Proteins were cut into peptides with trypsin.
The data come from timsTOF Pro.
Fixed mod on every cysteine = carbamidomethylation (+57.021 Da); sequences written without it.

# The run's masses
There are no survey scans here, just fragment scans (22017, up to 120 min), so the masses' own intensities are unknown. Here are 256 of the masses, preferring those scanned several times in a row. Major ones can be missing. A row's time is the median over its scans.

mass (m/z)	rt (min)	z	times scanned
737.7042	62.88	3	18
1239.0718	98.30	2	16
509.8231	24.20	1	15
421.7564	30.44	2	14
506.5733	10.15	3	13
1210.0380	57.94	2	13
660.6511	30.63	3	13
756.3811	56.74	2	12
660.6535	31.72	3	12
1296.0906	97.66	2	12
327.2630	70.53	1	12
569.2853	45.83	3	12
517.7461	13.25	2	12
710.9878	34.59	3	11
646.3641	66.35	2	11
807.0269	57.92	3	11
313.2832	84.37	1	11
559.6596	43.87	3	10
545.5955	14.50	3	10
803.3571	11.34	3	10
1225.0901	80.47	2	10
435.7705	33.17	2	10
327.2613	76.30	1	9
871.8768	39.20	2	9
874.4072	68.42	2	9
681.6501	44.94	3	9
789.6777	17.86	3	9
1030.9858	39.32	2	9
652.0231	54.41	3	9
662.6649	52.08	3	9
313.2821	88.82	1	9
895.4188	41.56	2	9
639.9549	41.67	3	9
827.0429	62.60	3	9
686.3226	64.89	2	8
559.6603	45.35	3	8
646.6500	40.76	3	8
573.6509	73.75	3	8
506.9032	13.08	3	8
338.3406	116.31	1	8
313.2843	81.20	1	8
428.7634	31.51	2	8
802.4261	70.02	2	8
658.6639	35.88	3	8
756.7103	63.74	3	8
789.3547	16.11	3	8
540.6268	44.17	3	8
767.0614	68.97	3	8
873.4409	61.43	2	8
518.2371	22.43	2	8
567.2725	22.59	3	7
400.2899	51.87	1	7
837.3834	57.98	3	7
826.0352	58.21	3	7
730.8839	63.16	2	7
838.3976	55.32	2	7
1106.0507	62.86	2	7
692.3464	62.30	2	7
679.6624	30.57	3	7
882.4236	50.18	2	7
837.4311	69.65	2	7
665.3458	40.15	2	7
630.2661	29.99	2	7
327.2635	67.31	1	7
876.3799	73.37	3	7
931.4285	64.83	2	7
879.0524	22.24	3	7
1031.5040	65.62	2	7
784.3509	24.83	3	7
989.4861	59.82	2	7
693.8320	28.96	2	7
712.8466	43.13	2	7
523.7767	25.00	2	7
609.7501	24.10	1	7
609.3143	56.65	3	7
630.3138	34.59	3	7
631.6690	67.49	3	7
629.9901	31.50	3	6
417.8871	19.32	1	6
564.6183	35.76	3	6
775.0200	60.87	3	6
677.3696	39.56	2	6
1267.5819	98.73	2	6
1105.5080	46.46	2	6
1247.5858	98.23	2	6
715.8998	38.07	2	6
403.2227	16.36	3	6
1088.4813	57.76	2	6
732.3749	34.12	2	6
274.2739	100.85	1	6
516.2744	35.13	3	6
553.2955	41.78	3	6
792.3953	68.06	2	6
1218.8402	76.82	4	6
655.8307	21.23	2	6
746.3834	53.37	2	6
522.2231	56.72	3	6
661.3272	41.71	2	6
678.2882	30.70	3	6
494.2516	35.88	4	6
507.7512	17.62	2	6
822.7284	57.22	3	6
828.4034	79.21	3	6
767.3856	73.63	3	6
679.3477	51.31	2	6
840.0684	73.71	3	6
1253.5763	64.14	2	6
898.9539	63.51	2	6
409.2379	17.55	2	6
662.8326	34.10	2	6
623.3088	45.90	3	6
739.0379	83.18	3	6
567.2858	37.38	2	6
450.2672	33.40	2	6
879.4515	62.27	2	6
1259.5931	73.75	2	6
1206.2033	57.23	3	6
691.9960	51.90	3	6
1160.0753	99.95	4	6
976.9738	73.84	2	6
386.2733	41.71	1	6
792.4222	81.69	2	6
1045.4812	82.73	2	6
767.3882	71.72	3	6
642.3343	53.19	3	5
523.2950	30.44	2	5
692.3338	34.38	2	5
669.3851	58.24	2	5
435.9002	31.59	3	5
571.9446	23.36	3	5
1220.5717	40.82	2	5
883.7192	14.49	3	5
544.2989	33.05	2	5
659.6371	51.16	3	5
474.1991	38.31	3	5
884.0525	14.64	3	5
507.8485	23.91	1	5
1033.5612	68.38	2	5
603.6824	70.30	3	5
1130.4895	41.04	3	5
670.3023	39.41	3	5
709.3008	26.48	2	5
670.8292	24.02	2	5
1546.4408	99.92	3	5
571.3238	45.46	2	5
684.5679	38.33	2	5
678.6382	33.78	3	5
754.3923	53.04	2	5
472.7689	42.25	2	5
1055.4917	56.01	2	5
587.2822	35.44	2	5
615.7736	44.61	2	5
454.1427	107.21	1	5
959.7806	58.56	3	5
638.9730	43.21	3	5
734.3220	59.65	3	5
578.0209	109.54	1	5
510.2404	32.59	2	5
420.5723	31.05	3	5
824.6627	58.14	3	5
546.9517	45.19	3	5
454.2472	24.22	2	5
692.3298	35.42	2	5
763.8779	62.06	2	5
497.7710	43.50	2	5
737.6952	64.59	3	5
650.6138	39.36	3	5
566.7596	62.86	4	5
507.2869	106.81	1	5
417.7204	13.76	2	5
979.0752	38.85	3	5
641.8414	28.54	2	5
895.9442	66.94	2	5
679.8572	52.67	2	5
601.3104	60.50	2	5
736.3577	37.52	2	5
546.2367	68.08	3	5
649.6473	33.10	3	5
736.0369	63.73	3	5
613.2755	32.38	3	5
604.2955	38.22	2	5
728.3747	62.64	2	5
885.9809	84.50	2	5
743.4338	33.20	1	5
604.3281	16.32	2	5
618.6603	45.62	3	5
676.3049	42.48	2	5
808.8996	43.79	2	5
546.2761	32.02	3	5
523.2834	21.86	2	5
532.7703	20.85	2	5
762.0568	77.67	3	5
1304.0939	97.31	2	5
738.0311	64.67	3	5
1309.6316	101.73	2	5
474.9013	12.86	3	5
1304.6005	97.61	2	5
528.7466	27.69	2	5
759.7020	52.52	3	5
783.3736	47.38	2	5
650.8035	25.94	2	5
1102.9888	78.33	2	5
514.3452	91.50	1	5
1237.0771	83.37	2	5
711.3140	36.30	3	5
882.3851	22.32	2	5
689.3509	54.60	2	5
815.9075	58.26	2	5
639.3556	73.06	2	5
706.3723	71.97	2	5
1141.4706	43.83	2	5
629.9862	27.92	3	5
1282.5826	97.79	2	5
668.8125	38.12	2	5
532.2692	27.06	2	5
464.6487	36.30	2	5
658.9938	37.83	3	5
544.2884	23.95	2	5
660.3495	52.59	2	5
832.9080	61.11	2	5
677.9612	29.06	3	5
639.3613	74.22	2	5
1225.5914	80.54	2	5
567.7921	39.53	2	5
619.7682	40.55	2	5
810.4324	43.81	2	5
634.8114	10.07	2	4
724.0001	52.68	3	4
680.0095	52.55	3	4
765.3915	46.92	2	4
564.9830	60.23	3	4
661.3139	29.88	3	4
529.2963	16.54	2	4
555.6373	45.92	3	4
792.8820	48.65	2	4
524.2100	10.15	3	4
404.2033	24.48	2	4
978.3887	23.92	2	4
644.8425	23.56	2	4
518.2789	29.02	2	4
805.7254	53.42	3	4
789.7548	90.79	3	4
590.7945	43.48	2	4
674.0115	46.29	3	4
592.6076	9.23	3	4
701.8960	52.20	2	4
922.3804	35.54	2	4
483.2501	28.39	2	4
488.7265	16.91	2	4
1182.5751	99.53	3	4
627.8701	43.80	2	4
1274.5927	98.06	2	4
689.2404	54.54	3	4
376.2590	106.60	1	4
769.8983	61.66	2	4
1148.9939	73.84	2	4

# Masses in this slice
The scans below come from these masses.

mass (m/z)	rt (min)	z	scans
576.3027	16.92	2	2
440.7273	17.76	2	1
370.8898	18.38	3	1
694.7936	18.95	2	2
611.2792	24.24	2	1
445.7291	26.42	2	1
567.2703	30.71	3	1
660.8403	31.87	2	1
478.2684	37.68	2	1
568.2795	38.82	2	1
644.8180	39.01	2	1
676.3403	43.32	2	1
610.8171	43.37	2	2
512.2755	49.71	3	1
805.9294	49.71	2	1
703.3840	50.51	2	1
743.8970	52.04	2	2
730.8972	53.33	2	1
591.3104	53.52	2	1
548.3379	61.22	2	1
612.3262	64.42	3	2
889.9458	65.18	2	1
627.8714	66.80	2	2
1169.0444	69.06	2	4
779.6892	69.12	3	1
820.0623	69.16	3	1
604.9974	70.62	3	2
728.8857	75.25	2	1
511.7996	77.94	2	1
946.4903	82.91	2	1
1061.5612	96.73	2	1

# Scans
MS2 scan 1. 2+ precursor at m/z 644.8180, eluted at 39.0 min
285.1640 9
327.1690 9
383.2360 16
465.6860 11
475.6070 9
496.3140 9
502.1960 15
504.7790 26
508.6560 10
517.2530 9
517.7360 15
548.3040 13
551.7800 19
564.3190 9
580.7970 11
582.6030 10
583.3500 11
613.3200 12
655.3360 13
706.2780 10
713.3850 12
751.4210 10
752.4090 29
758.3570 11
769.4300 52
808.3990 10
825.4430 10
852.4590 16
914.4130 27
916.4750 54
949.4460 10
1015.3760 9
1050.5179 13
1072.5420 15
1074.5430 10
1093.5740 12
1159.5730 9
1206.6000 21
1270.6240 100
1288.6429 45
Ions assigned: 383.2360 -> y3 +HVK; 496.3140 -> y4 +L; 583.3500 -> y5 +S; 769.4300 -> y6 +W; 916.4750 -> y7 +M(+15.99); 1072.5420 -> y9 +GV; 1159.5730 -> y10 +S; 706.2780 -> b6; 751.4210 -> y6-18; 752.4090 -> y6-17; 852.4590 -> y7-64; 502.1960 -> b5-18
ID: ESGVM(+15.99)WSLHVK
Est. probability: 99%

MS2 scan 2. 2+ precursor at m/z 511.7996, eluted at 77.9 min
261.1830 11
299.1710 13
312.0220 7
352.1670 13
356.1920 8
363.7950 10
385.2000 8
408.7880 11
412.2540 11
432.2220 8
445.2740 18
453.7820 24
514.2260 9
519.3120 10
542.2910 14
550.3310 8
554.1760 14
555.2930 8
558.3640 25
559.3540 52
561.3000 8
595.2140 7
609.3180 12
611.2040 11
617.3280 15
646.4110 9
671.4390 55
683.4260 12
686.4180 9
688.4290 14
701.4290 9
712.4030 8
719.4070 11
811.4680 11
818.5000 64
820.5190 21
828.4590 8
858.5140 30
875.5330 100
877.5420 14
Ions assigned: 445.2740 -> y4; 558.3640 -> y5 +L; 671.4390 -> y6 +L; 818.5000 -> y7 +F; 875.5330 -> y8 +G; 352.1670 -> b3 +FGF; 858.5140 -> y8-17; 299.1710 -> internal LNA; 412.2540 -> internal LLNA
ID: FGFLLNALK
Est. probability: 99%

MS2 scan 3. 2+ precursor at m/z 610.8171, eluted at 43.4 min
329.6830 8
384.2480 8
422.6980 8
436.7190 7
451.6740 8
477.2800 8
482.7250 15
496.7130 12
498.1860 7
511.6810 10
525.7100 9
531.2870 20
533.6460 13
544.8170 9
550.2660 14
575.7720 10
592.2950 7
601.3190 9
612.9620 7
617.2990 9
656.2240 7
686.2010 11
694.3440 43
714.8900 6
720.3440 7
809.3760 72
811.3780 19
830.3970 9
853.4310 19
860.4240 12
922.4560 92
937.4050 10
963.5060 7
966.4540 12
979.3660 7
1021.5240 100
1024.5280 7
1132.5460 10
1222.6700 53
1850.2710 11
Ions assigned: no assignments
ID: unknown

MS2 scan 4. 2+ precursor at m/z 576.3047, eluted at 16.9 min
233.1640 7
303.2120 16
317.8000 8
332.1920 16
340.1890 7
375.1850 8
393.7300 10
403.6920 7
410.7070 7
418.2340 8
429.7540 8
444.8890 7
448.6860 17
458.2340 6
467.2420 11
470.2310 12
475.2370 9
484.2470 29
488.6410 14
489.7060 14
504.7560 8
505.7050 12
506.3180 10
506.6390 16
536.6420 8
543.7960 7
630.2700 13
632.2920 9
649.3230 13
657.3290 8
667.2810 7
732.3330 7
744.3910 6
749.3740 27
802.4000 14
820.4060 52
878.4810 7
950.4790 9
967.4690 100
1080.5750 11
Ions assigned: 303.2120 -> y2 +KR; 418.2340 -> y3 +D; 749.3740 -> y6 +TET; 375.1850 -> y6(2+); 820.4060 -> y7 +A; 410.7070 -> y7(2+); 967.4690 -> y8 +F; 484.2470 -> y8(2+); 1080.5750 -> y9 +I; 332.1920 -> b3 +AIF; 732.3330 -> y6-17; 802.4000 -> y7-18; 475.2370 -> y8-18(2+)
ID: AIFATETDKR
Est. probability: 99%

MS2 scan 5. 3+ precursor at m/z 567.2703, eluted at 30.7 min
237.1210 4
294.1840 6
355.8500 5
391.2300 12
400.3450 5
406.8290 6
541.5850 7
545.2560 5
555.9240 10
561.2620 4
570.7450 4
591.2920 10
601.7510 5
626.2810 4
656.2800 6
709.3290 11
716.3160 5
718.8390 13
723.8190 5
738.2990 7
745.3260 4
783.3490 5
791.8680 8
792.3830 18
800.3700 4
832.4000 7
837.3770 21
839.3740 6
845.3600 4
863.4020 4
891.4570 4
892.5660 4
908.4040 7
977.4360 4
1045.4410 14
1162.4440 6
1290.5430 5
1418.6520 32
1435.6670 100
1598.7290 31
Ions assigned: 391.2300 -> y3 +PFK; 792.3830 -> y7; 1435.6670 -> y13; 1598.7290 -> y14 +Y; 738.2990 -> b6; 837.3770 -> b7 +V; 908.4040 -> b8 +A; 1418.6520 -> y13-17; 709.3290 -> y13-18(2+); 977.4360 -> b9-18; 237.1210 -> a2; 561.2620 -> parent-18(3+)
ID: TYSDRDVASNEAPFK
Est. probability: 99%

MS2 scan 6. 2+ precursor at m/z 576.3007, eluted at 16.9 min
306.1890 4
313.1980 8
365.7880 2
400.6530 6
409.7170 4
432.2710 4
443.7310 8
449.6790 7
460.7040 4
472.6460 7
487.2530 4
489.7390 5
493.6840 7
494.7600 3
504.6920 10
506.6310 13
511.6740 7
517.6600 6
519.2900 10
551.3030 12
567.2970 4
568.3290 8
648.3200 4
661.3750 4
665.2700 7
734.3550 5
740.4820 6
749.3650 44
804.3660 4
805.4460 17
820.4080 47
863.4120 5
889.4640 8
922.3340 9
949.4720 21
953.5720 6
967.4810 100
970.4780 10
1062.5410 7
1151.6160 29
Same precursor as scan 4 and at about the same time. The peaks in common include that scan's y6, y7 and y8.
Ions assigned: 519.2900 -> y4; 648.3200 -> y5 +E; 749.3650 -> y6 +T; 820.4080 -> y7 +A; 967.4810 -> y8 +F; 734.3550 -> b7; 949.4720 -> y8-18; 1062.5410 -> y9-18; 567.2970 -> parent-18(2+)
ID: AIFATETDKR
Est. probability: 99%

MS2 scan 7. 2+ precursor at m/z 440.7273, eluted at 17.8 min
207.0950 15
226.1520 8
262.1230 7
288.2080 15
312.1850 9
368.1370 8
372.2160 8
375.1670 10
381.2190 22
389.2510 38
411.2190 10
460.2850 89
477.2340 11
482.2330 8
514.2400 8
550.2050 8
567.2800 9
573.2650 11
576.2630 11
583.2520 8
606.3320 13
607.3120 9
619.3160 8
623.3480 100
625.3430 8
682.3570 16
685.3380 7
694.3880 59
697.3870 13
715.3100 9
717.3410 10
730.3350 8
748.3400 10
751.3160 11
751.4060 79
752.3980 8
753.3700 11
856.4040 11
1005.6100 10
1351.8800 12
Ions assigned: 288.2080 -> y2 +LR; 389.2510 -> y3 +T; 460.2850 -> y4 +A; 623.3480 -> y5 +Y; 312.1850 -> y5(2+); 694.3880 -> y6 +A; 751.4060 -> y7 +G; 606.3320 -> y5-17
ID: EGAYATLR
Est. probability: 99%

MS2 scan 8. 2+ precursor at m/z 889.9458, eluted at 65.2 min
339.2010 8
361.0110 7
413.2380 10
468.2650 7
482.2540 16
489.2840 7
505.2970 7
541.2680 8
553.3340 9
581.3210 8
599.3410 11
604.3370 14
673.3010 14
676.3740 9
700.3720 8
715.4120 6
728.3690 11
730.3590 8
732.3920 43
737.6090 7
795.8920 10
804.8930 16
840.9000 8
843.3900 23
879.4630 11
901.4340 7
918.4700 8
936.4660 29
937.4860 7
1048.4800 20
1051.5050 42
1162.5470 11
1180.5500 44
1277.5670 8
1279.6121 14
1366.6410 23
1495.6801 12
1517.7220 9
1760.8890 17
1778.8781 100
Ions assigned: 604.3370 -> y5; 732.3920 -> y7 +GA; 879.4630 -> y8 +F; 936.4660 -> y9 +G; 1051.5050 -> y10 +D; 1180.5500 -> y11 +E; 1279.6121 -> y12 +V; 1366.6410 -> y13 +S; 1495.6801 -> y14 +E; 804.8930 -> y15(2+) +L; 413.2380 -> b4; 599.3410 -> b6 +SV; 728.3690 -> b7 +E; 843.3900 -> b8 +D; 1517.7220 -> b15; 918.4700 -> y9-18; 1162.5470 -> y11-18; 795.8920 -> y15-18(2+); 482.2540 -> b5-18; 581.3210 -> b6-18; 1778.8781 -> parent
ID: VALESVEDGFGATQLSR
Est. probability: 99%

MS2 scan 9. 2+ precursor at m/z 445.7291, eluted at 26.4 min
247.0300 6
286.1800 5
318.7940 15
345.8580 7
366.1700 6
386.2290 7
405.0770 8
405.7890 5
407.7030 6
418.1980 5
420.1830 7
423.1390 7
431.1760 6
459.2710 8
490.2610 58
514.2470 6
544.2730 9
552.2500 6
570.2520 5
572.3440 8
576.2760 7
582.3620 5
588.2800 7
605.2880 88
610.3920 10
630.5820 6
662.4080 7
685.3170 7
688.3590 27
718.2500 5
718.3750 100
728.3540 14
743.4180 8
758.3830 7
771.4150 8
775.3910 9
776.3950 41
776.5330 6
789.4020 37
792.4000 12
Ions assigned: 490.2610 -> y4; 605.2880 -> y5 +D; 718.3750 -> y6 +L; 789.4020 -> y7 +A; 286.1800 -> b3 +TAL; 431.1760 -> internal DSLD
ID: TALDSLDR
Est. probability: 98%

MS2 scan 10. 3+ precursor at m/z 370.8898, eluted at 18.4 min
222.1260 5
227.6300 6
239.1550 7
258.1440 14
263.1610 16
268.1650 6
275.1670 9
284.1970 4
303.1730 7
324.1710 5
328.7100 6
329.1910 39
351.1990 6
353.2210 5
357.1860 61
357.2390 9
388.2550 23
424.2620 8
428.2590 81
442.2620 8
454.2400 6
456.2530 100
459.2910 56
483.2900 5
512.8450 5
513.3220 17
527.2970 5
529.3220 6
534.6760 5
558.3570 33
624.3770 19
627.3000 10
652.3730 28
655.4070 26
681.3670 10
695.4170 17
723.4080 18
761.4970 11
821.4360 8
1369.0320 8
Ions assigned: 275.1670 -> y2 +QK; 388.2550 -> y3 +I; 459.2910 -> y4 +A; 558.3570 -> y5 +V; 655.4070 -> y6 +P; 442.2620 -> y8(2+) +EV; 357.1860 -> b3 +ARE; 456.2530 -> b4 +V; 652.3730 -> b6 +PV; 723.4080 -> b7 +A; 258.1440 -> y2-17; 329.1910 -> a3; 428.2590 -> a4; 624.3770 -> a6; 695.4170 -> a7; 268.1650 -> internal PVA; 284.1970 -> internal VAI
ID: AREVPVAIQK
Est. probability: 99%

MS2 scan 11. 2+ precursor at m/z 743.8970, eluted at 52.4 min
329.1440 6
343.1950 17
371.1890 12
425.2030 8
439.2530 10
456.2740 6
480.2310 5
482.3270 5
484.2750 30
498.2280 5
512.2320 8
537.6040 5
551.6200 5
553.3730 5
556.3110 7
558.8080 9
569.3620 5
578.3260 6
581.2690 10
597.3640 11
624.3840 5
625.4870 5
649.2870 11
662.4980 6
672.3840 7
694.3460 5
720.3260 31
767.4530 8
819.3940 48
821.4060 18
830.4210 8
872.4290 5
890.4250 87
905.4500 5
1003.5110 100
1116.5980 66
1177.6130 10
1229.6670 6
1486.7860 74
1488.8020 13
Ions assigned: 425.2030 -> y3 +DYK; 512.2320 -> y4 +S; 649.2870 -> y5 +H; 720.3260 -> y6 +A; 819.3940 -> y7 +V; 890.4250 -> y8 +A; 1003.5110 -> y9 +L; 1116.5980 -> y10 +I; 558.8080 -> y10(2+); 1229.6670 -> y11 +I; 371.1890 -> b4; 484.2750 -> b5 +I; 597.3640 -> b6 +L; 767.4530 -> b8 +AV; 1177.6130 -> b12; 872.4290 -> y8-18; 343.1950 -> a4; 569.3620 -> a6; 1486.7860 -> parent
ID: ADAIILAVAHSDYK
Est. probability: 99%

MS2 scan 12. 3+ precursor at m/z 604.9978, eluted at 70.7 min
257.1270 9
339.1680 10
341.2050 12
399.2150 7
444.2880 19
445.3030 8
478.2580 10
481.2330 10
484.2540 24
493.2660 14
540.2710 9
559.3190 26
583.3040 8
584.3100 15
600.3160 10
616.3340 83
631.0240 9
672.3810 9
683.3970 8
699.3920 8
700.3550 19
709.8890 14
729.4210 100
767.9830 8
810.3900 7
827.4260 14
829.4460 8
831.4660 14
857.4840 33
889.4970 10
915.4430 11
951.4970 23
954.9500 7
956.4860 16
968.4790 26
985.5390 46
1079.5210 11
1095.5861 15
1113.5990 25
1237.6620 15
Ions assigned: 444.2880 -> y4; 559.3190 -> y5 +D; 616.3340 -> y6 +G; 729.4210 -> y7 +L; 857.4840 -> y8 +Q; 985.5390 -> y9 +Q; 493.2660 -> y9(2+); 1113.5990 -> y10 +Q; 956.4860 -> b9; 1095.5861 -> y10-18; 583.3040 -> b6-18; 1237.6620 -> b12-17
ID: SGLTLEVQQQLGDGVIR
Est. probability: 90%

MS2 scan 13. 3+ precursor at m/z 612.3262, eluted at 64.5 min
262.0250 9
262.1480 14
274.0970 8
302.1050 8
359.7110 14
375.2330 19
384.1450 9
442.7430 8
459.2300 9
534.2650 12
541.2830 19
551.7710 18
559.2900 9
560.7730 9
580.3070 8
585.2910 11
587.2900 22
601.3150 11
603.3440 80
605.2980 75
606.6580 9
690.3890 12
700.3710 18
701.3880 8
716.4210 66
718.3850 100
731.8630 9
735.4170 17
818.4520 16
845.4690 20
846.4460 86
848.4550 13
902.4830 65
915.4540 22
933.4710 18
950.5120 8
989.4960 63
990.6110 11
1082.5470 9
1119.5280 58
Ions assigned: 262.1480 -> y2 +SR; 375.2330 -> y3 +L; 603.3440 -> y5 +DI; 716.4210 -> y6 +I; 845.4690 -> y7 +E; 902.4830 -> y8 +G; 559.2900 -> y10(2+) +QS; 534.2650 -> b4; 605.2980 -> b5 +A; 718.3850 -> b6 +L; 846.4460 -> b7 +Q; 933.4710 -> b8 +S; 1119.5280 -> b10 +GE; 442.7430 -> y8-18(2+); 587.2900 -> b5-18; 700.3710 -> b6-18; 915.4540 -> b8-18; 551.7710 -> b10-17(2+); 690.3890 -> a6; 606.6580 -> parent-17(3+)
ID: ERFTALQSGEIDILSR
Est. probability: 99%

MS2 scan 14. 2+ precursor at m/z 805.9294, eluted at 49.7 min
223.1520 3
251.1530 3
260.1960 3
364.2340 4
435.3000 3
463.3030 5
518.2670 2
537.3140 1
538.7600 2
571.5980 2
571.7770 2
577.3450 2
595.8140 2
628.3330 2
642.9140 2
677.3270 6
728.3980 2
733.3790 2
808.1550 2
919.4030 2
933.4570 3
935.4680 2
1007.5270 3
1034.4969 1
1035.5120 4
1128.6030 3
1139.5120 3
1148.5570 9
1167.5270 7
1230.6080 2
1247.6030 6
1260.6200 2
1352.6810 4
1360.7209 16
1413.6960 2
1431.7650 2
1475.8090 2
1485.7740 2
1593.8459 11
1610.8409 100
Ions assigned: 260.1960 -> y2 +LK; 733.3790 -> y6; 933.4570 -> y8 +EA; 1148.5570 -> y10 +NT; 1360.7209 -> y12 +LV; 251.1530 -> b2 +HI; 364.2340 -> b3 +L; 463.3030 -> b4 +V; 577.3450 -> b5 +N; 1007.5270 -> b9; 1167.5270 -> b10 +C; 1230.6080 -> y11-17; 728.3980 -> y13-18(2+); 223.1520 -> a2
ID: HILVNTEAECLALK
Est. probability: 99%

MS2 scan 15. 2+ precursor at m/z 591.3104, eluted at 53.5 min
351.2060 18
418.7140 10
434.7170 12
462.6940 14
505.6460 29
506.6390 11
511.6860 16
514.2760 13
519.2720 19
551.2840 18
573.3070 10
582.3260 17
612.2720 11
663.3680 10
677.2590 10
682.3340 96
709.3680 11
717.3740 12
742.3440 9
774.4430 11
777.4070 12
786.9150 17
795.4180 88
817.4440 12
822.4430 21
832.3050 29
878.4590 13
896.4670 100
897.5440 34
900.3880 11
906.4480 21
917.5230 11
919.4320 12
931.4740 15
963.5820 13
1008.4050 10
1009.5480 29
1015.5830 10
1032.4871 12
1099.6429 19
Ions assigned: no assignments
ID: not identified

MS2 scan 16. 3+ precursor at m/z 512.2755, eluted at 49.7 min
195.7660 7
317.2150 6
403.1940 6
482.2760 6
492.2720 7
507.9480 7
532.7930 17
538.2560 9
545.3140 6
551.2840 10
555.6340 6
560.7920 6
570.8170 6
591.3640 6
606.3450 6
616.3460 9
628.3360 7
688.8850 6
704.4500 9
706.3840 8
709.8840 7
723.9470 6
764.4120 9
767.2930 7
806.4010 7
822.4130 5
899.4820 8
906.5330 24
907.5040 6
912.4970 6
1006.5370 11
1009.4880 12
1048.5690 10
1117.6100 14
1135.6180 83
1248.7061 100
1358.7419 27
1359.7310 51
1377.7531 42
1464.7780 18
Ions assigned: 591.3640 -> y4; 704.4500 -> y5 +L; 532.7930 -> y9(2+); 1135.6180 -> y10 +A; 1248.7061 -> y11 +L; 688.8850 -> y12(2+) +Q; 1117.6100 -> y10-18; 616.3460 -> y11-17(2+); 1358.7419 -> y12-18; 1359.7310 -> y12-17
ID: ASQLAGTSDLLFRR
Est. probability: 99%

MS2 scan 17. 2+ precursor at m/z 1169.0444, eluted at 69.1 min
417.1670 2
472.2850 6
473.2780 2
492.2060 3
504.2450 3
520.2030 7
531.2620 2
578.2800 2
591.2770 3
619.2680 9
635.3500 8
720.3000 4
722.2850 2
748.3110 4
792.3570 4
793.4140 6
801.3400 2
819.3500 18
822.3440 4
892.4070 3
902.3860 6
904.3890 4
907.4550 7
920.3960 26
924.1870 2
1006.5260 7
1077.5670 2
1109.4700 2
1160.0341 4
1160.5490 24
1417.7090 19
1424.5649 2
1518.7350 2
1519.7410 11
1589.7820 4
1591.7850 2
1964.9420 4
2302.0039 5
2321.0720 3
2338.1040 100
Ions assigned: 472.2850 -> y4; 635.3500 -> y5 +Y; 793.4140 -> y7 +GT; 907.4550 -> y8 +N; 1006.5260 -> y9 +V; 1077.5670 -> y10 +A; 1417.7090 -> y13 +PEN; 1518.7350 -> y14 +T; 1589.7820 -> y15 +A; 1964.9420 -> y18 +FVE; 520.2030 -> b5; 619.2680 -> b6 +V; 748.3110 -> b7 +E; 819.3500 -> b8 +A; 920.3960 -> b9 +T; 801.3400 -> b8-18; 902.3860 -> b9-18; 492.2060 -> a5; 591.2770 -> a6; 1160.0341 -> parent-18(2+); 1160.5490 -> parent-17(2+)
ID: DGEAFVEATPENAVNGTYPLSR
Est. probability: 99%

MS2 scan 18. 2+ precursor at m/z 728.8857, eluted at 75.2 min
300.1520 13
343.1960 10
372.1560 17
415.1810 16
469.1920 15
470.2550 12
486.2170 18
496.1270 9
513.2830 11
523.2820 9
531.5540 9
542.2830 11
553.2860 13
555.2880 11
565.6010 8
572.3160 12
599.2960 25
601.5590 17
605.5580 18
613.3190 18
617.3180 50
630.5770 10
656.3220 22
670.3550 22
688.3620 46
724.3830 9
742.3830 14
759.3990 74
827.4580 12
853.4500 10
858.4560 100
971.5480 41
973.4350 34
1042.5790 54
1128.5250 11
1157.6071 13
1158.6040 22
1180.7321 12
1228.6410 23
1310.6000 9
Ions assigned: 617.3180 -> y6; 688.3620 -> y7 +A; 759.3990 -> y8 +A; 858.4560 -> y9 +V; 971.5480 -> y10 +I; 1042.5790 -> y11 +A; 1157.6071 -> y12 +D; 1228.6410 -> y13 +A; 300.1520 -> b3 +DIA; 415.1810 -> b4 +D; 486.2170 -> b5 +A; 599.2960 -> b6 +I; 542.2830 -> y5-18; 670.3550 -> y7-18; 742.3830 -> y8-17; 513.2830 -> y11-17(2+)
ID: DIADAIVAAGQDVAK
Est. probability: 99%

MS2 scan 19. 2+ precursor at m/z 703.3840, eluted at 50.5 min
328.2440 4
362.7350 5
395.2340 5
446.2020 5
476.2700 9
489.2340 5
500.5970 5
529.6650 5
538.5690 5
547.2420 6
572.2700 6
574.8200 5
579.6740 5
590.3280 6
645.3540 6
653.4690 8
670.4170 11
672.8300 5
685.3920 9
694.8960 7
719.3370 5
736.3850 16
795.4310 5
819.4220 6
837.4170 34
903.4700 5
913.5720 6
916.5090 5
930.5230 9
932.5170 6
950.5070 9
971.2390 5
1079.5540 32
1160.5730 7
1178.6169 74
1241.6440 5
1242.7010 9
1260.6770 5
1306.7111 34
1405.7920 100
Ions assigned: 476.2700 -> y4; 736.3850 -> y6 +PY; 837.4170 -> y7 +T; 950.5070 -> y8 +L; 1079.5540 -> y9 +E; 1178.6169 -> y10 +V; 1306.7111 -> y11 +K; 670.4170 -> b6; 930.5230 -> b8 +PY; 819.4220 -> y7-18; 932.5170 -> y8-18; 645.3540 -> y11-17(2+); 1241.6440 -> b11-18; 694.8960 -> parent-17(2+); 1405.7920 -> parent; 489.2340 -> internal PYDL
ID: VKVELTPYDLTK
Est. probability: 90%

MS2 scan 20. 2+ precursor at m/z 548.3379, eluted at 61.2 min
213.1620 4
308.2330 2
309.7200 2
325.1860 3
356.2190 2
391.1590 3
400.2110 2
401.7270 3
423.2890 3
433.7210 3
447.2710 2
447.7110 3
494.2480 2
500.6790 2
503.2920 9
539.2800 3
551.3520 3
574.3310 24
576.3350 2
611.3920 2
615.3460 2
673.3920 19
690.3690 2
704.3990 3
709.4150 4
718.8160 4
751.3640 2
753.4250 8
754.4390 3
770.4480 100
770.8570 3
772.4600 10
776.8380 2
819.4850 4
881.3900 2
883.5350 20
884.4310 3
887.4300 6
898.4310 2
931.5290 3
Ions assigned: 503.2920 -> y5; 574.3310 -> y6 +A; 673.3920 -> y7 +V; 770.4480 -> y8 +P; 883.5350 -> y9 +I; 213.1620 -> b2 +IV; 423.2890 -> b4 +IP; 753.4250 -> y8-17; 308.2330 -> b3-18; 325.1860 -> internal PVAG
ID: IVIPVAGLGTR
Est. probability: 90%

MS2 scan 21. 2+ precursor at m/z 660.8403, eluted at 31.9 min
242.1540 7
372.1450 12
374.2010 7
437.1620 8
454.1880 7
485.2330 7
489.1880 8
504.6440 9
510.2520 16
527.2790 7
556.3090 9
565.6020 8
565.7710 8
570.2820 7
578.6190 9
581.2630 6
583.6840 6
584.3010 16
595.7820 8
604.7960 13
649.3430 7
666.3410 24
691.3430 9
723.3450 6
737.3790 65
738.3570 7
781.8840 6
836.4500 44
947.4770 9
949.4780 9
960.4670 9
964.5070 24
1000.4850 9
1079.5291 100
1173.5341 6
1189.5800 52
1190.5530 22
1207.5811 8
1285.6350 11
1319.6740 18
Ions assigned: 510.2520 -> y4; 666.3410 -> y6 +GV; 737.3790 -> y7 +A; 836.4500 -> y8 +V; 964.5070 -> y9 +Q; 1079.5291 -> y10 +D; 1207.5811 -> y11 +Q; 485.2330 -> b4; 584.3010 -> b5 +V; 947.4770 -> y9-17; 1189.5800 -> y11-18; 1190.5530 -> y11-17; 595.7820 -> y11-17(2+); 556.3090 -> a5
ID: IQDQVAGVYAEK
Est. probability: 99%

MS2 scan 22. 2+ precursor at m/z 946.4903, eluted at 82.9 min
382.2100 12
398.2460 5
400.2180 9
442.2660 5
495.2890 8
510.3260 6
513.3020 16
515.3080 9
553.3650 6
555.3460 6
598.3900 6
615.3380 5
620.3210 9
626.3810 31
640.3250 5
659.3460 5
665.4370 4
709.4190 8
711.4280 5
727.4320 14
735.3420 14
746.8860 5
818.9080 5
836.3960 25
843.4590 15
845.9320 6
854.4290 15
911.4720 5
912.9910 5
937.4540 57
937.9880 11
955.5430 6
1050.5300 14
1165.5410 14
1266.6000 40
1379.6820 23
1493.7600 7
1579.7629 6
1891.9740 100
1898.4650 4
Ions assigned: 620.3210 -> y6; 735.3420 -> y7 +D; 836.3960 -> y8 +T; 937.4540 -> y9 +T; 1050.5300 -> y10 +I; 1165.5410 -> y11 +D; 1266.6000 -> y12 +T; 1379.6820 -> y13 +L; 746.8860 -> y14(2+) +L; 818.9080 -> y16(2+) +GS; 854.4290 -> y17(2+) +A; 400.2180 -> b5; 513.3020 -> b6 +L; 626.3810 -> b7 +L; 727.4320 -> b8 +T; 955.5430 -> b10 +DI; 845.9320 -> y17-17(2+); 382.2100 -> b5-18; 495.2890 -> b6-18; 709.4190 -> b8-18; 598.3900 -> a7; 937.9880 -> parent-17(2+); 1891.9740 -> parent
ID: ALAGSLLTDITTDSLGTDK
Est. probability: 99%

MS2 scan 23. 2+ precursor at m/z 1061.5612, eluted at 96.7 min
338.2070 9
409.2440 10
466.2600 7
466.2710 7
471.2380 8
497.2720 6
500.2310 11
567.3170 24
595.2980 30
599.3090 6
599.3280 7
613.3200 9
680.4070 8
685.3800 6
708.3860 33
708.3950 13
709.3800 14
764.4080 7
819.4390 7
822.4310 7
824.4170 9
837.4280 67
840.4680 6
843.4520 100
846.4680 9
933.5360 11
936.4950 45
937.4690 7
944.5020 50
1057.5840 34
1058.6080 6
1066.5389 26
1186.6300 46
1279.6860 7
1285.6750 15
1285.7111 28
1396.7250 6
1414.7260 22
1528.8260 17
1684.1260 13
Ions assigned: 843.4520 -> y8; 944.5020 -> y9 +T; 1057.5840 -> y10 +L; 1186.6300 -> y11 +E; 1285.7111 -> y12 +V; 1414.7260 -> y13 +E; 764.4080 -> y14(2+) +L; 338.2070 -> b3 +(-17.03)-QLL; 409.2440 -> b4 +A; 466.2710 -> b5 +G; 595.2980 -> b6 +E; 708.3950 -> b7 +L; 837.4280 -> b8 +E; 936.4950 -> b9 +V; 1279.6860 -> b12 +ELT; 1396.7250 -> y13-18; 819.4390 -> b8-18; 497.2720 -> internal PQGTL
ID: (-17.03)-QLLAGELEVELTPQGTLAEK
Est. probability: 99%

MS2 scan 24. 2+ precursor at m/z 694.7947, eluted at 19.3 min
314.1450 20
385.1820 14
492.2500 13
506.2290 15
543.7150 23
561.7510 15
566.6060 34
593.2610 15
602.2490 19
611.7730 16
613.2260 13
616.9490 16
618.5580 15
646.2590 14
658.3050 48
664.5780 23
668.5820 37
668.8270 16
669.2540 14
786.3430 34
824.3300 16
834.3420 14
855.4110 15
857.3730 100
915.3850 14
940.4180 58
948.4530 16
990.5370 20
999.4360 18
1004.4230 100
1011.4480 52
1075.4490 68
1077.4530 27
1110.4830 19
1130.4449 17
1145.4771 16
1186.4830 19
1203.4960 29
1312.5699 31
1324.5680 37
Ions assigned: 786.3430 -> y6; 857.3730 -> y7 +A; 1004.4230 -> y8 +M(+15.99); 1075.4490 -> y9 +A; 1203.4960 -> y10 +Q; 602.2490 -> y10(2+); 314.1450 -> b3 +NAQ; 385.1820 -> b4 +A; 940.4180 -> y8-64; 1011.4480 -> y9-64; 1186.4830 -> y10-17; 593.2610 -> y10-18(2+)
ID: NAQAM(+15.99)AETFM(+15.99)SR
Est. probability: 90%

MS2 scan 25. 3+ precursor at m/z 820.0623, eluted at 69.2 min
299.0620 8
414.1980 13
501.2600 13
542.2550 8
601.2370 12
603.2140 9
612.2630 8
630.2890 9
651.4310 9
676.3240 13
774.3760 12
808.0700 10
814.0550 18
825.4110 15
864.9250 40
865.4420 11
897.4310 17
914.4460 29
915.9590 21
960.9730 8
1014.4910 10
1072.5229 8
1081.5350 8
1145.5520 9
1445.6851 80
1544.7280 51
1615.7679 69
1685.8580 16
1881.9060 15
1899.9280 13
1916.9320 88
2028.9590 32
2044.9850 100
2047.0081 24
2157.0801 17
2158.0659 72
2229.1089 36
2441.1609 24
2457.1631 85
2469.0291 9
Ions assigned: 897.4310 -> y7; 1145.5520 -> y9 +TF; 1544.7280 -> y13; 1615.7679 -> y14 +A; 864.9250 -> y15(2+) +L; 1916.9320 -> y17 +ST; 2044.9850 -> y18 +Q; 2158.0659 -> y19 +L; 2229.1089 -> y20 +A; 414.1980 -> b4; 542.2550 -> b5 +Q; 914.4460 -> b9; 1899.9280 -> y17-17; 1014.4910 -> y18-17(2+); 612.2630 -> b6-17; 825.4110 -> b8-18; 814.0550 -> parent-18(3+)
ID: NDALQSTLAVN(+0.98)GQTFHYYSLSK
Est. probability: 80%
Alternative assignments: NDALQSTLAVNGQ(+0.98)TFHYYSLSK 10%

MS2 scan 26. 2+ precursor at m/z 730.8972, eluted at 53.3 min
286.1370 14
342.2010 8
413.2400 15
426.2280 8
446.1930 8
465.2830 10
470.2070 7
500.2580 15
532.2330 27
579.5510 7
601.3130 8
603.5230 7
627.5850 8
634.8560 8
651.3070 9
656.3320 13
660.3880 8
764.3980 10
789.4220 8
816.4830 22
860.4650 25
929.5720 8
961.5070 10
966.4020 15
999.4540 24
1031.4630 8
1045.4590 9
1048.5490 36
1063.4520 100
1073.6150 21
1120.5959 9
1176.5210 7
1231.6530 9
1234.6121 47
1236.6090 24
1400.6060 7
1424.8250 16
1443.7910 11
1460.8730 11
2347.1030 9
Ions assigned: 660.3880 -> y6; 789.4220 -> y7 +E; 860.4650 -> y8 +A; 961.5070 -> y9 +T; 1048.5490 -> y10 +S; 1234.6121 -> y12 +DA; 342.2010 -> b3 +LID; 413.2400 -> b4 +A; 500.2580 -> b5 +S; 601.3130 -> b6 +T
ID: LIDASTAEIVETAK
Est. probability: 99%

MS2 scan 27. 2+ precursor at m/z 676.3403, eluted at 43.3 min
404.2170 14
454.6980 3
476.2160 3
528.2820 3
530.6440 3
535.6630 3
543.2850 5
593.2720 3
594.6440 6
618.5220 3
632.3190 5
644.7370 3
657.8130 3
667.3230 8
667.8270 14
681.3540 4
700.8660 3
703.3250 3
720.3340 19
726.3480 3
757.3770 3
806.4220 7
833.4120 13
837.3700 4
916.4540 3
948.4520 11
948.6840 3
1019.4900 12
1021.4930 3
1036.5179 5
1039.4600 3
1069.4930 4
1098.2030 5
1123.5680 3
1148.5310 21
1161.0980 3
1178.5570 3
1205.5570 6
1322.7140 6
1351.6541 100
Ions assigned: 404.2170 -> y4; 632.3190 -> y6 +ID; 720.3340 -> b5; 833.4120 -> b6 +I; 948.4520 -> b7 +D; 1019.4900 -> b8 +A; 1148.5310 -> b9 +E; 1205.5570 -> b10 +G; 1178.5570 -> y10-17; 703.3250 -> b5-17; 667.3230 -> parent-18(2+); 667.8270 -> parent-17(2+); 1351.6541 -> parent
ID: RDWYVIDAEGK
Est. probability: 99%

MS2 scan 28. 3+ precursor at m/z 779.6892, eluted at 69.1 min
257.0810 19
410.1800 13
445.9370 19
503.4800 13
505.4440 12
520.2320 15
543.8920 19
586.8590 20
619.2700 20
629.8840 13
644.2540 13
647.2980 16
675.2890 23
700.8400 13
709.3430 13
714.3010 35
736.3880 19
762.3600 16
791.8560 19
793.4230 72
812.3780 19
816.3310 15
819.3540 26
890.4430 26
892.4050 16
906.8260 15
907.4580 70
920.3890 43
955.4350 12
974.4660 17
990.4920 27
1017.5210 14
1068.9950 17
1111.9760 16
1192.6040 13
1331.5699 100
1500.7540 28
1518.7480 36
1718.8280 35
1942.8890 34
The same neutral mass as scan 17, at another charge and at about the same time. The peaks in common include that scan's b6, b8, b9, y7, y8 and y14.
Ions assigned: 736.3880 -> y6; 793.4230 -> y7 +G; 907.4580 -> y8 +N; 709.3430 -> y13(2+); 1518.7480 -> y14 +T; 1718.8280 -> y16 +EA; 619.2700 -> b6; 819.3540 -> b8 +EA; 920.3890 -> b9 +T; 1331.5699 -> b13; 890.4430 -> y8-17; 700.8400 -> y13-17(2+); 1500.7540 -> y14-18; 974.4660 -> y18-17(2+); 892.4050 -> a9
ID: DGEAFVEATPENAVNGTYPLSR
Est. probability: 90%

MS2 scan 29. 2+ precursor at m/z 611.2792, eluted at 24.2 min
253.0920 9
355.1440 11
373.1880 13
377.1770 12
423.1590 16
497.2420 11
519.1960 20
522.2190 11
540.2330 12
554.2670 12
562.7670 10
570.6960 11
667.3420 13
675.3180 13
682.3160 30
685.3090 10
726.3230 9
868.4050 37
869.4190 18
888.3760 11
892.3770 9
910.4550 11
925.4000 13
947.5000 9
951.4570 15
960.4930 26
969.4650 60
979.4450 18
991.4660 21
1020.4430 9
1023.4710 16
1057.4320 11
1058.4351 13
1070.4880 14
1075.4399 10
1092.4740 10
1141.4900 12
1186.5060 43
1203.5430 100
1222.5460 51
Ions assigned: 682.3160 -> y5; 868.4050 -> y7 +SV; 969.4650 -> y8 +T; 253.0920 -> b2 +DH; 540.2330 -> b5 +TSV; 726.3230 -> b6 +W; 1075.4399 -> b9 +YAD; 951.4570 -> y8-18; 423.1590 -> b4-18; 522.2190 -> b5-18; 1057.4320 -> b9-18; 373.1880 -> internal SVW; 1058.4351 -> b9-18+i
ID: DHTSVWYADK
Est. probability: 99%

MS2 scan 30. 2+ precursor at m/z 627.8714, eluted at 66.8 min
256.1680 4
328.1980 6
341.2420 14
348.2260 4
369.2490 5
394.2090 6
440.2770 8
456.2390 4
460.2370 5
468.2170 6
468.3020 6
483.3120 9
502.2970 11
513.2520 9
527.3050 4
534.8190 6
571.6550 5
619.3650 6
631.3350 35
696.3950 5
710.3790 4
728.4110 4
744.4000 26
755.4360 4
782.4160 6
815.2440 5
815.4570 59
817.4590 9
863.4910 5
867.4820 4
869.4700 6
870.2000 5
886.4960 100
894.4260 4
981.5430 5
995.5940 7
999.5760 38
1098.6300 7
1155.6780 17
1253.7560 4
Ions assigned: 502.2970 -> y4; 631.3350 -> y5 +E; 815.4570 -> y7 +AI; 886.4960 -> y8 +A; 999.5760 -> y9 +L; 1098.6300 -> y10 +V; 1155.6780 -> y11 +G; 256.1680 -> b3 +VGV; 369.2490 -> b4 +L; 869.4700 -> y8-17; 863.4910 -> b9-18; 619.3650 -> parent-17(2+)
ID: VGVLAAIEQINK
Est. probability: 99%

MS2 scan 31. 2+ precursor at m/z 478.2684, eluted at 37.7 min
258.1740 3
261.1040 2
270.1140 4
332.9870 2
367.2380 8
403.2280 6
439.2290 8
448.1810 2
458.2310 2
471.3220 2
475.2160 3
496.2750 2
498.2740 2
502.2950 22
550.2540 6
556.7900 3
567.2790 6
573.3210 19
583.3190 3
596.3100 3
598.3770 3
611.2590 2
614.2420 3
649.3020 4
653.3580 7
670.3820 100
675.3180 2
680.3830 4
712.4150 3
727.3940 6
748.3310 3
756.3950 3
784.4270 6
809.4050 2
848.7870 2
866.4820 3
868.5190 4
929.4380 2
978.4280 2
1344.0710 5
Ions assigned: no assignments
ID: no reliable match

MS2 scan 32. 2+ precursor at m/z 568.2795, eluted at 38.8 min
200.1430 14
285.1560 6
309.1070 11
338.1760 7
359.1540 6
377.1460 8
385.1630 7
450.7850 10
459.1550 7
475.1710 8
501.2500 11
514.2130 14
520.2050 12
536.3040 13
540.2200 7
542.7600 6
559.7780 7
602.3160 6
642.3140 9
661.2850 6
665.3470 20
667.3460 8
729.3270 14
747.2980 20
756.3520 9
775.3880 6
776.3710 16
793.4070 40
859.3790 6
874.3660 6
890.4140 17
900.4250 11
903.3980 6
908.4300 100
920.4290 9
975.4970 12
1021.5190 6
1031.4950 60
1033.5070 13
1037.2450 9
Ions assigned: 536.3040 -> y4; 665.3470 -> y5 +E; 793.4070 -> y6 +Q; 908.4300 -> y7 +D; 1021.5190 -> y8 +L; 775.3880 -> y6-18; 776.3710 -> y6-17; 890.4140 -> y7-18; 520.2050 -> internal DQEF
ID: NLDQEFIEK
Est. probability: 99%

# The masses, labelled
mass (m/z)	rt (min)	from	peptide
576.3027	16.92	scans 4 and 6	AIFATETDKR
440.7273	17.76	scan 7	EGAYATLR
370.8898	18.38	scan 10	AREVPVAIQK
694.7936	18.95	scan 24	NAQAM(+15.99)AETFM(+15.99)SR
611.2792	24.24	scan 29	DHTSVWYADK
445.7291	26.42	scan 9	TALDSLDR
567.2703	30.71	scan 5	TYSDRDVASNEAPFK
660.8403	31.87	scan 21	IQDQVAGVYAEK
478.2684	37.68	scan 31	not assigned
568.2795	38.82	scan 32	NLDQEFIEK
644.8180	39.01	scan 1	ESGVM(+15.99)WSLHVK
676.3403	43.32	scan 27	RDWYVIDAEGK
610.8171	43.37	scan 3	not assigned
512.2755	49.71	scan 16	ASQLAGTSDLLFRR
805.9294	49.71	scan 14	HILVNTEAECLALK
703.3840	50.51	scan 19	VKVELTPYDLTK
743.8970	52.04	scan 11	ADAIILAVAHSDYK
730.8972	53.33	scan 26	LIDASTAEIVETAK
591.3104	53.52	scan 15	not assigned
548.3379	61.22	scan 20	IVIPVAGLGTR
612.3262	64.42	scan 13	ERFTALQSGEIDILSR
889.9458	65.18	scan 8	VALESVEDGFGATQLSR
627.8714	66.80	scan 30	VGVLAAIEQINK
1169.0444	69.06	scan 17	DGEAFVEATPENAVNGTYPLSR
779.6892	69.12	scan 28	DGEAFVEATPENAVNGTYPLSR
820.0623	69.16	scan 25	NDALQSTLAVN(+0.98)GQTFHYYSLSK (site uncertain)
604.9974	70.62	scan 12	SGLTLEVQQQLGDGVIR
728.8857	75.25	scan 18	DIADAIVAAGQDVAK
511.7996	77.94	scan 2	FGFLLNALK
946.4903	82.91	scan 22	ALAGSLLTDITTDSLGTDK
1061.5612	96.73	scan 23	(-17.03)-QLLAGELEVELTPQGTLAEK